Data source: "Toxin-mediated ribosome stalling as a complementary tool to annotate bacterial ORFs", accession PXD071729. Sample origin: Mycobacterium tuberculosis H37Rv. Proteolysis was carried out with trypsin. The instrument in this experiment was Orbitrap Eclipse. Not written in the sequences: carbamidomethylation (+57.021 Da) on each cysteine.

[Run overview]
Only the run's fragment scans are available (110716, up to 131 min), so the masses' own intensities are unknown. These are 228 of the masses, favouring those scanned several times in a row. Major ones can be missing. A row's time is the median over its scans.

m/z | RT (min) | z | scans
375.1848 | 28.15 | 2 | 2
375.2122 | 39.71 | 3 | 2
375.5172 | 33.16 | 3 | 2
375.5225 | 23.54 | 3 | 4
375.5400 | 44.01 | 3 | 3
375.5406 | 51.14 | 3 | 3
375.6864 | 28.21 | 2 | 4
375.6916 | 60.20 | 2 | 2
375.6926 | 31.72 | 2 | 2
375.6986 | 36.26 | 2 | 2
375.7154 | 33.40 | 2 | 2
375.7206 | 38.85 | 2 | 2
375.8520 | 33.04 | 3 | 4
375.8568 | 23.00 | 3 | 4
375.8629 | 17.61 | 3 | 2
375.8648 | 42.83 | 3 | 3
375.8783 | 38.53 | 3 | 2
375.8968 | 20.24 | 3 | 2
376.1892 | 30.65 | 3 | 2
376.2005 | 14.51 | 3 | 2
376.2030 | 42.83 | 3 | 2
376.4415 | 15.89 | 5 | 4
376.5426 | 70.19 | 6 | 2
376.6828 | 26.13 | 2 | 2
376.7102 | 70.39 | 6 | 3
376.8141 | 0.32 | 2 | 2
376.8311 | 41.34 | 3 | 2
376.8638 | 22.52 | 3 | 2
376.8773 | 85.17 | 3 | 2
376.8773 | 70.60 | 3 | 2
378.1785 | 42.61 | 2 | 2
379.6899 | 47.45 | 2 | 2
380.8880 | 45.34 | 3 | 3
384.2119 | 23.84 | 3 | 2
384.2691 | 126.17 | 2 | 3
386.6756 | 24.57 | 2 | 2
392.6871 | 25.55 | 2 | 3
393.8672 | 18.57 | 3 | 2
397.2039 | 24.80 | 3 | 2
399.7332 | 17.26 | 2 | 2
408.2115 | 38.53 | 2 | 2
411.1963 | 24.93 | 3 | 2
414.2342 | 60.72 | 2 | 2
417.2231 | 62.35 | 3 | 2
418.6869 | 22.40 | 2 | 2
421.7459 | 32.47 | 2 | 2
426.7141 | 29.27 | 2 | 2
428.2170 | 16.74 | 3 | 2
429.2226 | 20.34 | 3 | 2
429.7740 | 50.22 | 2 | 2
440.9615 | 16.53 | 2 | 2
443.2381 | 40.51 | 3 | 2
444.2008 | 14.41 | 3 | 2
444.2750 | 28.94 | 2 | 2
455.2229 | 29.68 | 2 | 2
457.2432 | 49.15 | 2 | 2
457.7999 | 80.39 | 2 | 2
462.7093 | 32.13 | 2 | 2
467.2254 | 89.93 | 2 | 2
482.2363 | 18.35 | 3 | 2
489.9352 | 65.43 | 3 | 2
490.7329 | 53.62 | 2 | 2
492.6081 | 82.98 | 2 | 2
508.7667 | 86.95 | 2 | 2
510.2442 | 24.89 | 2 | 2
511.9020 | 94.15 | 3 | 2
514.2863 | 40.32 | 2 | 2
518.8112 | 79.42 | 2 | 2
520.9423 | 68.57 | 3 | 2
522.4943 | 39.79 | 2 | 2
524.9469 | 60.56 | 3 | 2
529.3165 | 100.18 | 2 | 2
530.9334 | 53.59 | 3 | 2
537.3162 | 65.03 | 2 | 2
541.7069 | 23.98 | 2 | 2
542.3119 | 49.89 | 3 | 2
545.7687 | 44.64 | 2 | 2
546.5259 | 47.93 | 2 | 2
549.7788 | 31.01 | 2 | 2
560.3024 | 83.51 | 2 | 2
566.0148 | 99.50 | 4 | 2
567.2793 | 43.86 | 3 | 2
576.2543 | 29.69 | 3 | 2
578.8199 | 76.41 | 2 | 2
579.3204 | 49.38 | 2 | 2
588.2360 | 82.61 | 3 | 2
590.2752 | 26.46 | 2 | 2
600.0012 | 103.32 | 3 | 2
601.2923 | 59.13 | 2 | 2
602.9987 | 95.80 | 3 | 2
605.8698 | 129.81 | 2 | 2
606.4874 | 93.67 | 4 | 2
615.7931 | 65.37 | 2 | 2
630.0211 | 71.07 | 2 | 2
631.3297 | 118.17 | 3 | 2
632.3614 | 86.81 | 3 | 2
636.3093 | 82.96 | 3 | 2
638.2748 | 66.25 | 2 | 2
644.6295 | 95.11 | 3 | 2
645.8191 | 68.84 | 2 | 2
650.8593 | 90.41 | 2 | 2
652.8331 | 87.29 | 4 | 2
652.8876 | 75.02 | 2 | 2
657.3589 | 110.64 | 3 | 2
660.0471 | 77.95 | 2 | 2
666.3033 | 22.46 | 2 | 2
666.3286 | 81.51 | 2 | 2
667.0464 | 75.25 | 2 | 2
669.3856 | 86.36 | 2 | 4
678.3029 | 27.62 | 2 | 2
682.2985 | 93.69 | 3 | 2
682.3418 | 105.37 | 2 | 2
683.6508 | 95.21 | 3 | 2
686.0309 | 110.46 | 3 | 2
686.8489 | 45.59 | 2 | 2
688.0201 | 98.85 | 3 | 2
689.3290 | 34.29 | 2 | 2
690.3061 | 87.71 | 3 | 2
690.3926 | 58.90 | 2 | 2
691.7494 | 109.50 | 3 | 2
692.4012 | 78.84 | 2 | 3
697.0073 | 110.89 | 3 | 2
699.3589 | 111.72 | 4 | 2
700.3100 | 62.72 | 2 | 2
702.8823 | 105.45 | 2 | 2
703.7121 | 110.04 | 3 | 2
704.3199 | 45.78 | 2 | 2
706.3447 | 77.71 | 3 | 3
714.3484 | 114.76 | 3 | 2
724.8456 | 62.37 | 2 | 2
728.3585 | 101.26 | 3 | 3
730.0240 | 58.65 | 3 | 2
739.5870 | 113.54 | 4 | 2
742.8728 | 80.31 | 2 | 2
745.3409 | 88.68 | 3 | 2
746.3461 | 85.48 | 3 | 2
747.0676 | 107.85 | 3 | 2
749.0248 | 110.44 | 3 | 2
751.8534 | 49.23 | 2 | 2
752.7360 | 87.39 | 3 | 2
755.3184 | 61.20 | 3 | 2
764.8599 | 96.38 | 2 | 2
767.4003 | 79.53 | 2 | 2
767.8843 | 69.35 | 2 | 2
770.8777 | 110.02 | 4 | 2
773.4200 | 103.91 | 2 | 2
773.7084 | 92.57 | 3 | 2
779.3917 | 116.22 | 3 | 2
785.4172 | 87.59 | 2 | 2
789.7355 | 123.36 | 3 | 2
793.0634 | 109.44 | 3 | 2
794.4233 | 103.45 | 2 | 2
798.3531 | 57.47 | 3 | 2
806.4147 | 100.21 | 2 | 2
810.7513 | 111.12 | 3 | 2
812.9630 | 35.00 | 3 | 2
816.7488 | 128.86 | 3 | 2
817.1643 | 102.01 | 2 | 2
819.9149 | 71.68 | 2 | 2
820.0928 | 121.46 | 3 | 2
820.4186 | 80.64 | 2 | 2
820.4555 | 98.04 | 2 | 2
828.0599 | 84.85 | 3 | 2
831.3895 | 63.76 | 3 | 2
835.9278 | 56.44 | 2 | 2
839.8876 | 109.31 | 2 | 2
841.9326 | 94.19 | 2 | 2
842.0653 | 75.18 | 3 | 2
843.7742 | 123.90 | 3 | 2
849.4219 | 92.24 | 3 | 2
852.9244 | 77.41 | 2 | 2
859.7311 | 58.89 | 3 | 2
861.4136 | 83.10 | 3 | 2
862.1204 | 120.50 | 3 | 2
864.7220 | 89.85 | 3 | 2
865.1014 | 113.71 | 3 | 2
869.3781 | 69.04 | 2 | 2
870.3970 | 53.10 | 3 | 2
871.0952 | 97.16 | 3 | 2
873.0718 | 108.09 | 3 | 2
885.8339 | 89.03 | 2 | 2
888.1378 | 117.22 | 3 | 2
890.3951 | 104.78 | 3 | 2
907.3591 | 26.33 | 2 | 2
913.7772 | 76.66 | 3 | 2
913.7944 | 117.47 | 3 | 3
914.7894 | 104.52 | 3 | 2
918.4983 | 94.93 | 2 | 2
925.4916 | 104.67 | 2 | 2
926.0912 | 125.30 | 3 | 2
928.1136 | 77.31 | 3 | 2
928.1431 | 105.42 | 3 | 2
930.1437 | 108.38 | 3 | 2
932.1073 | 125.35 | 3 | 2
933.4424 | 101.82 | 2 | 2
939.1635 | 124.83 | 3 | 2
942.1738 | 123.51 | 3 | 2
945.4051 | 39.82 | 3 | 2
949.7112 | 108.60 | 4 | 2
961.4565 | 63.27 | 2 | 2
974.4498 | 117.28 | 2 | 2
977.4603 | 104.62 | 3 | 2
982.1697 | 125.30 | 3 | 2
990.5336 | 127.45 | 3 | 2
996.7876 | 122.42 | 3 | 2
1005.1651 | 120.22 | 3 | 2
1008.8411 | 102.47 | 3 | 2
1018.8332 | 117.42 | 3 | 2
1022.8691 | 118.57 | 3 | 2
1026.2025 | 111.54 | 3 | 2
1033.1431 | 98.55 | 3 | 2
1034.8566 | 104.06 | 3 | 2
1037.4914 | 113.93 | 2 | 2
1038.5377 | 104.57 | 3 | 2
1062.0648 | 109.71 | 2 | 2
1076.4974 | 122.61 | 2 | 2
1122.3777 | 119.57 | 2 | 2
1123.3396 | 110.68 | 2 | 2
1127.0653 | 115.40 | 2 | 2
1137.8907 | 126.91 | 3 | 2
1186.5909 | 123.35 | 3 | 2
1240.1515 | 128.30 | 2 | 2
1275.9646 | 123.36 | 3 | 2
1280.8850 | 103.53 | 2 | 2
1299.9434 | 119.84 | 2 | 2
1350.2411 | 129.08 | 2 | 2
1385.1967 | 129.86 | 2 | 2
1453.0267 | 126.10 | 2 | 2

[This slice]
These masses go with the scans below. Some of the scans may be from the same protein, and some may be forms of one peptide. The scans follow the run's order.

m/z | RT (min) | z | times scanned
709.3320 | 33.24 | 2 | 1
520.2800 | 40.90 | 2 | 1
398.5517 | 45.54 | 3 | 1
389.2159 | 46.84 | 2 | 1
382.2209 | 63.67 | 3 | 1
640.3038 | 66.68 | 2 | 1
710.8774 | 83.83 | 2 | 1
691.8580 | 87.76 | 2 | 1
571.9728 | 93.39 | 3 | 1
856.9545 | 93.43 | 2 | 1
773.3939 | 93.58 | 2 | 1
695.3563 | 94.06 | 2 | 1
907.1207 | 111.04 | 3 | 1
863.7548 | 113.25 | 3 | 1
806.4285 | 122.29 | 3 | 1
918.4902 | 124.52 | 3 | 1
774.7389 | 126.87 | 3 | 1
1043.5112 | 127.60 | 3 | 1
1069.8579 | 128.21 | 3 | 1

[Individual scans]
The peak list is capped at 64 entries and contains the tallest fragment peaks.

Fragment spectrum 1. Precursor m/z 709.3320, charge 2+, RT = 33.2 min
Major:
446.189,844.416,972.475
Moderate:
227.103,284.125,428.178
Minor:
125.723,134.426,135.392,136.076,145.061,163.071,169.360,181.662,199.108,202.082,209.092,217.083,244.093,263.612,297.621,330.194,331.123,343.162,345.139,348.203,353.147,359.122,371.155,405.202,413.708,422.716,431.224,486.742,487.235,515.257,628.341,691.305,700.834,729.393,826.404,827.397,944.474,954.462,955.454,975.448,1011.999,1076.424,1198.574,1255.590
Assigned peaks: y2 163.071 | y5 446.189 | b4 515.257 | b5 628.341 | b6 729.393 | b7 844.416 | b7^2+ 422.716 | b8 972.475 | b8^2+ 486.742 | b10 1198.574 | b11 1255.590 | y2-H2O 145.061 | y3-H2O 202.082 | y4-H2O 331.123 | y5-H2O 428.178 | b7-H2O 826.404 | b7-NH3 827.397 | b7-H2O^2+ 413.708 | b8-H2O 954.462 | b8-NH3 955.454 | a8 944.474 | internal PE-CO 199.108 | internal PE-H2O 209.092 | internal TD 217.083 | internal PE 227.103 | internal DQ 244.093 | internal PEG 284.125 | internal TDQ 345.139 | internal PEGS 371.155
Hits:
1) QRTELTDQPEGSG: high, 99%
Protein: Cysteine dioxygenase (Rv1065, O53413)

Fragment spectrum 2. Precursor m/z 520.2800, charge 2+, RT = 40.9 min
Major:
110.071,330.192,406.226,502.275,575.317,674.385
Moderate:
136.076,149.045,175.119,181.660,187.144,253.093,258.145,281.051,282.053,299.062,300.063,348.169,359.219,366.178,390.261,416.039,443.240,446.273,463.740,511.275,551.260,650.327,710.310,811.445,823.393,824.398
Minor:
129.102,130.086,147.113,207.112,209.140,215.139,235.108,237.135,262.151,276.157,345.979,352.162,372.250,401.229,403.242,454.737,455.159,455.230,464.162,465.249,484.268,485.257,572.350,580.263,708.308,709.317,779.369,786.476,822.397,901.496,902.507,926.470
Assigned peaks: y1 175.119 | y4 446.273 | y5 575.317 | y6 674.385 | y7 811.445 | y7^2+ 406.226 | y8 926.470 | y8^2+ 463.740 | b3 366.178 | b4 465.249 | y8-H2O^2+ 454.737 | y8-NH3^2+ 455.230 | b3-H2O 348.169 | prec-H2O^2+ 511.275 | internal DHV 352.162 | Imm-H 110.071
Hits:
1) IDHVELSAR: high, 99%
Protein: ESX-1 secretion-associated protein EspD (espD, P9WJD5)

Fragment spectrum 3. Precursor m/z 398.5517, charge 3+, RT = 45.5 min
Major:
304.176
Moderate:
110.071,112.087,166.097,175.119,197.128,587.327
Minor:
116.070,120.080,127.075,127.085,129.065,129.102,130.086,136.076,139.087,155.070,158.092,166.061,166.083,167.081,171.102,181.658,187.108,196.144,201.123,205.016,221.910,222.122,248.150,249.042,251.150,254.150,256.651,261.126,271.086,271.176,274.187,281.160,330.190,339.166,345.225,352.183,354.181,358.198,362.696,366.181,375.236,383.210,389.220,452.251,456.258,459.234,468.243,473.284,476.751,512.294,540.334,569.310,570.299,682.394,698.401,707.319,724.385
Assigned peaks: y1 175.119 | y3 345.225 | y4 473.284 | y5 587.327 | y6 724.385 | y6^2+ 362.696 | y8^2+ 476.751 | y1-NH3 158.092 | y2-NH3 271.176 | y4-NH3 456.258 | y5-NH3 570.299 | y6-NH3^2+ 354.181 | y8-NH3^2+ 468.243 | b3-H2O 339.166 | b4-H2O 452.251 | b6-H2O^2+ 352.183 | Imm-H 110.071 | Imm-R-NH3 112.087
Hits:
1) QIDLHNQGLR: high, 99%
Protein: Restriction endonuclease (Rv3190c, O53336)

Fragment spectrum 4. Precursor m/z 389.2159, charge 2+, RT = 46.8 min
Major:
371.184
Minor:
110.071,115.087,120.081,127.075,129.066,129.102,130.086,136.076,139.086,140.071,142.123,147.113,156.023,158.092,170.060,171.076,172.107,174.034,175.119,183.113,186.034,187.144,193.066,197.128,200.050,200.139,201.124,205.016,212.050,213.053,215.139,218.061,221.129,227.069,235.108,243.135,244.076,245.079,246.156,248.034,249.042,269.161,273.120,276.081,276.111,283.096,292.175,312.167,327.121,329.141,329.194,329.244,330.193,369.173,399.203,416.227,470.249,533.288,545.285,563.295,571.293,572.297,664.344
Assigned peaks: y1 175.119 | y3 329.194 | y4 416.227 | y5 563.295 | y6 664.344 | b2 215.139 | y1-NH3 158.092 | y3-NH3 312.167 | y4-NH3 399.203 | y5-H2O 545.285 | b2-H2O 197.128 | a2 187.144 | Imm-F 120.081
Hits:
1) ITFSPGR: high, 99%
Protein: Probable S-adenosylmethionine-dependent methyltransferase Rv3030 (Rv3030, P9WJZ1)

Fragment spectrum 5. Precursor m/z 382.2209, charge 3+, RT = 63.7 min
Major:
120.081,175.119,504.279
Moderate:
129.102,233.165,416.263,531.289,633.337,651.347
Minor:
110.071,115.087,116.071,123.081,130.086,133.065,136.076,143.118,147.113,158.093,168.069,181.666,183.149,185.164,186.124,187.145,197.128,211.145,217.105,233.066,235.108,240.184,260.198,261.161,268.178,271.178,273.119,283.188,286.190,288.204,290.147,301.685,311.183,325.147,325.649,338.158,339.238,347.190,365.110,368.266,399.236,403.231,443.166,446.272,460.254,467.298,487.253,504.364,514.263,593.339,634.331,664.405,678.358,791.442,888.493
Assigned peaks: y1 175.119 | y2 288.204 | y3 416.263 | y4 531.289 | y5 678.358 | y6 791.442 | y7 888.493 | b5 467.298 | y1-NH3 158.093 | y2-NH3 271.178 | y3-NH3 399.236 | y4-NH3 514.263 | b3-H2O^2+ 120.081 | internal KPL 339.238
Hits:
1) AGKPLFDQLR: high, 99%
Protein: HTH-type transcriptional regulator Rv1152 (Rv1152, O06550)

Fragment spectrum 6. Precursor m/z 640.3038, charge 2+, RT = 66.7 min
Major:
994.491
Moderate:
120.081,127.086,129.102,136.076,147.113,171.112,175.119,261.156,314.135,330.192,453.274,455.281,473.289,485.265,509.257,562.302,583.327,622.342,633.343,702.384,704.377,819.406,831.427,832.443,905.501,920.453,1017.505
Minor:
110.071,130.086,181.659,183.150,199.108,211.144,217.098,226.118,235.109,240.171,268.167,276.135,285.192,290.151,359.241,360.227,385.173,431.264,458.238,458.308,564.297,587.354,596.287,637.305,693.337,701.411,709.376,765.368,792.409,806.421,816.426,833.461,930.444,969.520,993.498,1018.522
Assigned peaks: y1 147.113 | y4 360.227 | y5 431.264 | y6 562.302 | y7 633.343 | y8 704.377 | y9 819.406 | y10 920.453 | y11 1017.505 | y11^2+ 509.257 | y1-H2O 129.102 | y1-NH3 130.086 | a2 235.109 | internal DPT 314.135 | internal PTDA 385.173 | Imm-F 120.081
Hits:
1) FDPTDAAMAAAAK: high, 99%
Protein: HTH-type transcriptional regulator Rv1152 (Rv1152, O06550)

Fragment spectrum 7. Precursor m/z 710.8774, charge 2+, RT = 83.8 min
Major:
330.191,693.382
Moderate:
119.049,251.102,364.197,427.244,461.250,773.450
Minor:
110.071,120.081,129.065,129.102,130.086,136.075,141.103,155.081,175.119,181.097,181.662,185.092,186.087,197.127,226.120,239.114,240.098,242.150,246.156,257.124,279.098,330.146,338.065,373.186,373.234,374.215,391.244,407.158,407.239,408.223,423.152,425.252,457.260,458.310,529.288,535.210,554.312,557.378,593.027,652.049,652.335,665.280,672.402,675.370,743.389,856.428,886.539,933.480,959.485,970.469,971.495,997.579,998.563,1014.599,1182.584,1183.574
Assigned peaks: y1 175.119 | y2 246.156 | y4 458.310 | y5 557.378 | y6 672.402 | y7 773.450 | y8 886.539 | y9 1014.599 | b2 279.098 | b3 407.158 | b4 535.210 | y9-NH3 997.579 | a2 251.102 | Imm-Y 136.075
Hits:
1) DYQQITDVVIAR: high, 99%
Protein: NLP/P60 family protein (MT1617, Q7D8A9)

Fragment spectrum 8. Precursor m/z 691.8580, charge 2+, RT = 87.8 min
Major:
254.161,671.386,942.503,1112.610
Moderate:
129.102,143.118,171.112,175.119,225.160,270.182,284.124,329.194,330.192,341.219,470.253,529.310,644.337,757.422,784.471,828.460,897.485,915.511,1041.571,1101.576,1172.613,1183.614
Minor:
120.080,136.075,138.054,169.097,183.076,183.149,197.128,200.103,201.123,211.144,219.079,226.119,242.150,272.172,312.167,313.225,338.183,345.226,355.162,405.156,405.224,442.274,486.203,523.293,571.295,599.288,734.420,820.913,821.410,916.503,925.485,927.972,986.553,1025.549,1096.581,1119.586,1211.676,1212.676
Assigned peaks: y1 175.119 | y6 734.420 | y7 897.485 | y8 1025.549 | y9 1096.581 | y10 1183.614 | b2 200.103 | b2-NH3 183.076 | Imm-F 120.080 | Imm-Y 136.075
Hits:
1) AQSAQYAFILDR: fairly high, 90%
Protein: ESX-1 secretion-associated protein EspD (espD, P9WJD5)
Another precursor seems to contribute: VAVAVNALDSIGPR, charge 2, m/z 691.39; its peaks: b2 171.112 | b3 270.182 | y2 272.172 | y3 329.194 | b4 341.219 | y5 529.310 | y6 644.337 | y7 757.422 | y8 828.460 | y9 942.503 | y10 1041.571 | y11 1112.610 | y12 1211.676

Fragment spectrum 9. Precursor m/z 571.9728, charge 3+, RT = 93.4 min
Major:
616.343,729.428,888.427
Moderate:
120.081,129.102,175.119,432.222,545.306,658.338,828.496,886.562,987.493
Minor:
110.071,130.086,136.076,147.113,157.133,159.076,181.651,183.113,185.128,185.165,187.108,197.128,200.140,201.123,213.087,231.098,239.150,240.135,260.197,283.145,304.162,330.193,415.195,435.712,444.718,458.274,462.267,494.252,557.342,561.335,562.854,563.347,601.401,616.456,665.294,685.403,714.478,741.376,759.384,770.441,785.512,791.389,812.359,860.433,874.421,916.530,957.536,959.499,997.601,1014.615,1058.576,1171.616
Assigned peaks: y1 175.119 | y4 458.274 | y5 557.342 | y6 685.403 | b8-H2O 812.359
Hits:
1) GQMLEVGDVVQVSPVR as its M+1 isotope: medium, 70%
2) LAQLDVSEEGLAALER: very low, 5%
Different peptides fit this precursor.
Protein: NLP/P60 family protein (MT1617, Q7D8A9), if the peptide is right

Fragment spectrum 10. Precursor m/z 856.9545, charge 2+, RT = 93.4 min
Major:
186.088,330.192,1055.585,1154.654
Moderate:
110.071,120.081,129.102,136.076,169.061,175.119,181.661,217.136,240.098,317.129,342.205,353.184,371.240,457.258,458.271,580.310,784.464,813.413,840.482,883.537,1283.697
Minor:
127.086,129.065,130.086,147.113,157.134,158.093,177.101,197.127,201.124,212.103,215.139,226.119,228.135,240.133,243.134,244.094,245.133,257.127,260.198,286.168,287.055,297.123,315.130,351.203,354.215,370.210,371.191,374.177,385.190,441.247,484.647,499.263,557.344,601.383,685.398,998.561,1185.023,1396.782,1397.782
Assigned peaks: y1 175.119 | y3 371.240 | y4 458.271 | y5 557.344 | y6 685.398 | y7 784.464 | y8 883.537 | y9 998.561 | y10 1055.585 | y11 1154.654 | y12 1283.697 | y13 1396.782 | b2 186.088 | b3 317.129 | y3-NH3 354.215 | y4-NH3 441.247 | b2-NH3 169.061 | a2 158.093 | internal PV 197.127 | internal LE-CO 215.139 | internal ML-CO 217.136 | internal VQ 228.135 | internal LE 243.134 | internal ML 245.133 | internal LEV 342.205 | internal VGDV 371.191 | internal MLE 374.177 | y13 M+1 1397.782
Hits:
1) GQMLEVGDVVQVSPVR: high, 99%
Protein: NLP/P60 family protein (MT1617, Q7D8A9)

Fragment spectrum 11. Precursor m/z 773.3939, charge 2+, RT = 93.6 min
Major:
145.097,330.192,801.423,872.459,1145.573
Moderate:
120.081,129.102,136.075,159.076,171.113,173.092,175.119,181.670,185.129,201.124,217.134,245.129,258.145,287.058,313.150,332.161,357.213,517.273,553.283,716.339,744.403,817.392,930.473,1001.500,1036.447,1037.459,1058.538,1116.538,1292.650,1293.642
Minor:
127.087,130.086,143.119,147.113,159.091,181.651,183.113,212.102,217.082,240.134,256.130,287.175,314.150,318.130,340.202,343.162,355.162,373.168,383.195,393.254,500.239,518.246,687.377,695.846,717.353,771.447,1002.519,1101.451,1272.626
Assigned peaks: y1 175.119 | y5 517.273 | y7 687.377 | y8 744.403 | y9 801.423 | y10 872.459 | y11 1058.538 | y12 1145.573 | y13 1292.650 | b12 1116.538 | y5-NH3 500.239 | a2 129.102 | internal GIS-H2O 240.134 | internal GPT 256.130 | internal GIS 258.145 | internal PFS-H2O 314.150 | internal PFS 332.161 | internal SGPT 343.162 | Imm-F 120.081 | Imm-W 159.091 | y13 M+1 1293.642
Hits:
1) GVPFSWAGGGISGPTR: high, 99%
Protein: NLP/P60 family protein (MT1617, Q7D8A9)
Another precursor seems to contribute: TATGVDALTYCFVK, charge 2, m/z 773.39; its peaks: y1 147.113 | b2 173.092 | y4 553.283 | y5 716.339 | y6 817.392 | y7 930.473 | y11 1272.626

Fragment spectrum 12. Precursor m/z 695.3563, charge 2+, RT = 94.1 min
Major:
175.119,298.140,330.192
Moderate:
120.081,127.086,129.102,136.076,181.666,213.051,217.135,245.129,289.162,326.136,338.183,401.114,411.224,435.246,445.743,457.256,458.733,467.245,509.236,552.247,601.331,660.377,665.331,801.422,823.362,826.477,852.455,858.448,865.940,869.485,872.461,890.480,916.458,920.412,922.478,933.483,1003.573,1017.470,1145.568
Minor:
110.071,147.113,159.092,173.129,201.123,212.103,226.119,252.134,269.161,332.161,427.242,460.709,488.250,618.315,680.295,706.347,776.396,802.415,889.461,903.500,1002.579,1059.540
Relative to scan 11, this peptide measures about 156.08 Da lighter. The peaks in common include that scan's y1, y9, y10 and y12.
Assigned peaks: y1 175.119 | y9 801.422 | y10 872.461 | y12 1145.568 | b2 245.129 | b3 332.161 | a2 217.135 | Imm-F 120.081 | Imm-W 159.092
Hits:
1) PFSWAGGGISGPTR: low, 60%
Protein: NLP/P60 family protein (MT1617, Q7D8A9), if the peptide is right

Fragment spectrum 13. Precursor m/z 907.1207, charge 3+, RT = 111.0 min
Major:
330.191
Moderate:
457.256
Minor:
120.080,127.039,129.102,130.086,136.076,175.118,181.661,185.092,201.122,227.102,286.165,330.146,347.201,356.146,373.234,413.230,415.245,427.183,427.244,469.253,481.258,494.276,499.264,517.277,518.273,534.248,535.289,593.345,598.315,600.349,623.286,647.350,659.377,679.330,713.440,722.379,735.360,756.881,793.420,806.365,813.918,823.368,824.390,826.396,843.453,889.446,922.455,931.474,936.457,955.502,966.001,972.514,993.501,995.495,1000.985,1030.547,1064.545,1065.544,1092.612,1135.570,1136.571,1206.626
Assigned peaks: y1 175.118 | y3 347.201 | y4 494.276 | y5 593.345 | y6 722.379 | y7 793.420 | y8 922.455 | y9 993.501 | y10 1064.545 | y11 1135.570 | y12 1206.626 | b9 972.514 | b10^2+ 535.289 | b6-H2O 598.315 | b9-NH3 955.502 | b18-H2O^2+ 889.446 | internal PEE 356.146 | internal PEEA 427.183 | Imm-F 120.080 | y10 M+1 1065.544 | y11 M+1 1136.571
Hits:
1) KTVGETWGLPSPEEAAAAEAEVFATR as its M+2 isotope: high, 99%
Protein: ESX-1 secretion-associated protein EspD (espD, P9WJD5)

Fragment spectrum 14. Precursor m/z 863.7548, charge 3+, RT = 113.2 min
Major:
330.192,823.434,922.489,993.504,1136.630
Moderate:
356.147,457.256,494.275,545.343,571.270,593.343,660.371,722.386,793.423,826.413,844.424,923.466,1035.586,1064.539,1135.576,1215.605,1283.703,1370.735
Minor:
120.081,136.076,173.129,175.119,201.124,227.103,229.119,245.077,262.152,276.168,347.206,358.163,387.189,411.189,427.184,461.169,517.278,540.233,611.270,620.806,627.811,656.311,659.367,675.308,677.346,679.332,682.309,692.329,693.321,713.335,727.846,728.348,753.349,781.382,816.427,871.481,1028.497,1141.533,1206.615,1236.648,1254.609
Assigned peaks: y1 175.119 | y2 276.168 | y3 347.206 | y4 494.275 | y5 593.343 | y6 722.386 | y7 793.423 | y9 993.504 | y10 1064.539 | y11 1135.576 | y12 1206.615 | y15^2+ 781.382 | b2 201.124 | b4 387.189 | b8 844.424 | b12 1254.609 | b6-H2O 656.311 | b7-H2O 713.335 | b8-H2O 826.413 | b9-H2O 923.466 | a2 173.129 | a8 816.427 | internal PEE 356.147 | internal PSPE 411.189 | internal PEEA 427.184 | internal PSPEE 540.233 | internal PSPEEA 611.270 | Imm-F 120.081
Hits:
1) TVGETWGLPSPEEAAAAEAEVFATR: high, 99%
Protein: ESX-1 secretion-associated protein EspD (espD, P9WJD5)
Another precursor seems to contribute: IDESFTLVYDALVSR, charge 2, m/z 864.45; its peaks: b2 229.119 | y2 262.152 | b3 358.163 | y5 545.343 | y6 660.371 | y7 823.434 | y9 1035.586 | y10 1136.630 | y11 1283.703 | y12 1370.735

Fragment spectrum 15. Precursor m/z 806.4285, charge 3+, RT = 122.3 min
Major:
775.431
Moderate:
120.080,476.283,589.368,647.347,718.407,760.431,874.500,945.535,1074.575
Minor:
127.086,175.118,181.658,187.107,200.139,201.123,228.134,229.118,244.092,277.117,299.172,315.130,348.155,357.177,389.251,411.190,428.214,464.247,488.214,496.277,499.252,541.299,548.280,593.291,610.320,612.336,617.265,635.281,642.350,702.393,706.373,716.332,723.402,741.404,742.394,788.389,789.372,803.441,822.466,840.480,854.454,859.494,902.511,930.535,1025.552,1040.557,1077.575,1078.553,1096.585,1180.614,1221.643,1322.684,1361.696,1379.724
Assigned peaks: y1 175.118 | y5 548.280 | y6 647.347 | y7 760.431 | y8 859.494 | y9 930.535 | y10 1077.575 | b5 499.252 | b6 612.336 | b8 854.454 | y13-NH3 1361.696 | b13-H2O 1322.684
Hits:
1) AAQDLLELANTSLM(+15.99)AVLVSQASR: fairly high, 90%
Protein: HTH-type transcriptional regulator Mce2R (mce2R, P9WMG5)
Another precursor seems to contribute: LNEALTVVEAGTFEAVGEISTLR, charge 3, m/z 807.10; its peaks: b2 228.134 | b3 357.177 | y3 389.251 | b4 428.214 | y4 476.283 | b5 541.299 | y5 589.368 | b6 642.350 | y6 718.407 | y7 775.431 | b8 840.480 | y8 874.500 | y9 945.535 | b10 1040.557 | y10 1074.575 | y11 1221.643 | y13 1379.724

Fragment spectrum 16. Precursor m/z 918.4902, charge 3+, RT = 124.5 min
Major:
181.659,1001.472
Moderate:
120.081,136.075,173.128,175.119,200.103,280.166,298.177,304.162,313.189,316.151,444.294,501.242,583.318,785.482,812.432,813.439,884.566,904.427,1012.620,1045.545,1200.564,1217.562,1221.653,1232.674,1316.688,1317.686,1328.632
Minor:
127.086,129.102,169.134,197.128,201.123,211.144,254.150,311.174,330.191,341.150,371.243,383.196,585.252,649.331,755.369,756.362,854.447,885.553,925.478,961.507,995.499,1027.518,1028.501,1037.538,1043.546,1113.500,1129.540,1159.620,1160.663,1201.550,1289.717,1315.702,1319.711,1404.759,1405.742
Assigned peaks: y1 175.119 | y4 444.294 | y5^2+ 280.166 | y7 785.482 | y8 884.566 | y9 1012.620 | y12 1289.717 | y13 1404.759 | b2 200.103 | b3 313.189 | b11 961.507 | y21-NH3^2+ 1043.546 | internal GPV 254.150 | internal GGPV 311.174 | Imm-F 120.081 | Imm-Y 136.075
Hits:
1) QALPPGSGGPVFGALDGGYQVLLDGLVR: fairly high, 90%
Protein: Coproporphyrinogen III oxidase (cgoX, P9WMP1)
Another precursor seems to contribute: AVLDYPLGDSDAVVPVTVMANVLGAAQPPAMSVDER, charge 4, m/z 917.72; its peaks: y2 304.162 | y8 904.427 | y9 1001.472 | y10 1129.540 | y11 1200.564 | y13 1328.632

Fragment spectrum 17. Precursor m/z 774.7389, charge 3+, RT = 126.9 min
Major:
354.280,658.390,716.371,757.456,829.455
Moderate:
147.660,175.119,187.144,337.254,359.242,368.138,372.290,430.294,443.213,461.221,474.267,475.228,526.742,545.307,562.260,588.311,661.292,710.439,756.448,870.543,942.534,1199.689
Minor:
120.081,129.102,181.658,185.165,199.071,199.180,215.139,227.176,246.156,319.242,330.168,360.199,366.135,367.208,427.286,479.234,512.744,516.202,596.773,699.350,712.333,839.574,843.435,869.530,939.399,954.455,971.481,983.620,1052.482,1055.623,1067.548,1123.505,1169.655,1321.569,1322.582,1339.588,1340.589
Assigned peaks: y1 175.119 | y2 246.156 | y3 359.242 | y4 474.267 | y5 545.307 | y6 658.390 | y7 757.456 | y8 870.543 | y9 983.620 | y11 1199.689 | y14^2+ 756.448 | b8 939.399 | b9 1052.482 | b10 1123.505 | b12 1339.588 | y19-H2O^2+ 1067.548 | b12-H2O 1321.569 | b12-NH3 1322.582 | internal SEI 330.168 | b12 M+1 1340.589
Hits:
1) VAW(+3.99)M(+15.99)SESQLASEILVIADLAR: medium, 80%
Protein: ESX-1 secretion-associated protein EspD (espD, P9WJD5), if the peptide is right

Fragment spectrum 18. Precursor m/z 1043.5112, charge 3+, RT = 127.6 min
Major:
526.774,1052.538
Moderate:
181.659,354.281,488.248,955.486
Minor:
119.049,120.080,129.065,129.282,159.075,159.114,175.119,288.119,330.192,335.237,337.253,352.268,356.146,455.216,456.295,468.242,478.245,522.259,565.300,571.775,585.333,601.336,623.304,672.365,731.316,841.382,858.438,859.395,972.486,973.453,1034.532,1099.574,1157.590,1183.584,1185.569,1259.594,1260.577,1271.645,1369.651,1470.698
Assigned peaks: y1 175.119 | y4 488.248 | y5 601.336 | y6 672.365 | y8 858.438 | y9 955.486 | y9^2+ 478.245 | y10 1052.538 | y10^2+ 526.774 | y11 1183.584 | y13 1369.651 | y14 1470.698 | y10-H2O 1034.532 | b6-H2O 623.304 | a2 159.114 | internal TG 159.075 | internal ATD 288.119 | internal PEE 356.146 | internal VPEE 455.216 | internal PPGEAL 565.300 | Imm-F 120.080
Hits:
1) SVPEEVFEQIATDVLTGEMPPGEALPSER as its M+1 isotope: fairly high, 90%
Protein: HTH-type transcriptional regulator Mce2R (mce2R, P9WMG5)

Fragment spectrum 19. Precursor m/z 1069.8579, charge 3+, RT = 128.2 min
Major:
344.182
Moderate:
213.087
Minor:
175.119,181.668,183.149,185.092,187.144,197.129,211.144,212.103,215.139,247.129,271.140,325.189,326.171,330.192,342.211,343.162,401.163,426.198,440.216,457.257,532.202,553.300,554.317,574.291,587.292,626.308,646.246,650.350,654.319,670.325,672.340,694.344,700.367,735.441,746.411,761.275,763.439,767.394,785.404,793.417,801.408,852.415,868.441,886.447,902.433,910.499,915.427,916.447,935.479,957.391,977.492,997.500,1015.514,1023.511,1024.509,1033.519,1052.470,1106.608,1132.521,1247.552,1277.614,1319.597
Assigned peaks: y1 175.119 | y6 626.308 | y10 1132.521 | y11 1247.552 | y25^2+ 1277.614
Hits:
1) AVAGAPWPPELAADVAAVTTADFEMVAAGHDR as its M+1 isotope: low, 60%
2) AGLPADELTATVQRFNAFARSGVDEDYHR as its M+1 isotope: very low, 15%
Different peptides fit this precursor.
Protein: Probable S-adenosylmethionine-dependent methyltransferase Rv3030 (Rv3030, P9WJZ1), if the peptide is right

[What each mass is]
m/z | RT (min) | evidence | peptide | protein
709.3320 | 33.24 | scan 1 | QRTELTDQPEGSG | Cysteine dioxygenase (O53413)
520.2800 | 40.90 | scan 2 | IDHVELSAR | espD
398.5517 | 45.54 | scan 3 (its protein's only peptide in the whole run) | QIDLHNQGLR | Restriction endonuclease (O53336) (rests on one peptide)
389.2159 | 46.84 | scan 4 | ITFSPGR | Rv3030
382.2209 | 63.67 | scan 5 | AGKPLFDQLR | Rv1152
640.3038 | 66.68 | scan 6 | FDPTDAAMAAAAK | Rv1152
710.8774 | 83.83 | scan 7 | DYQQITDVVIAR | NLP/P60 family protein (Q7D8A9)
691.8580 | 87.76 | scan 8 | AQSAQYAFILDR | espD
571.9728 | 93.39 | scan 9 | GQMLEVGDVVQVSPVR as its M+1 isotope (uncertain) | NLP/P60 family protein (Q7D8A9), if the peptide is right
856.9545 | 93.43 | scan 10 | GQMLEVGDVVQVSPVR | NLP/P60 family protein (Q7D8A9)
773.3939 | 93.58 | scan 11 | GVPFSWAGGGISGPTR | NLP/P60 family protein (Q7D8A9)
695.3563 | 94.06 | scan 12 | PFSWAGGGISGPTR (uncertain) | NLP/P60 family protein (Q7D8A9), if the peptide is right
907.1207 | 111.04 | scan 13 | KTVGETWGLPSPEEAAAAEAEVFATR as its M+2 isotope | espD
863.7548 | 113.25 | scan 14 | TVGETWGLPSPEEAAAAEAEVFATR | espD
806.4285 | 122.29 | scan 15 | AAQDLLELANTSLM(+15.99)AVLVSQASR | mce2R
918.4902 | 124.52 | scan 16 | QALPPGSGGPVFGALDGGYQVLLDGLVR | cgoX
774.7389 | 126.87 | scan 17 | VAW(+3.99)M(+15.99)SESQLASEILVIADLAR (uncertain) | espD, if the peptide is right
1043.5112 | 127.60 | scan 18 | SVPEEVFEQIATDVLTGEMPPGEALPSER as its M+1 isotope | mce2R
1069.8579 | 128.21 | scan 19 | AVAGAPWPPELAADVAAVTTADFEMVAAGHDR as its M+1 isotope (uncertain) | Rv3030, if the peptide is right

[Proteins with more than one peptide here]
- Scans 2, 8, 13 and 14: 4 peptides of ESX-1 secretion-associated protein EspD (espD, P9WJD5). These scans cover residues 84-92, 116-127 and 144-169 of its 184 residues. Scan 17 may belong here too.
- Scans 5 and 6: 2 peptides of HTH-type transcriptional regulator Rv1152 (Rv1152, O06550). These scans cover residues 13-22 and 83-95 of its 121 residues.
- Scans 7, 10 and 11: 3 peptides of NLP/P60 family protein (MT1617, Q7D8A9). These scans cover residues 57-68, 74-89 and 159-174 of its 249 residues. Scans 9 and 12 may belong here too.
- Scans 15 and 18: 2 peptides of HTH-type transcriptional regulator Mce2R (mce2R, P9WMG5). These scans cover residues 10-38 and 217-239 of its 240 residues.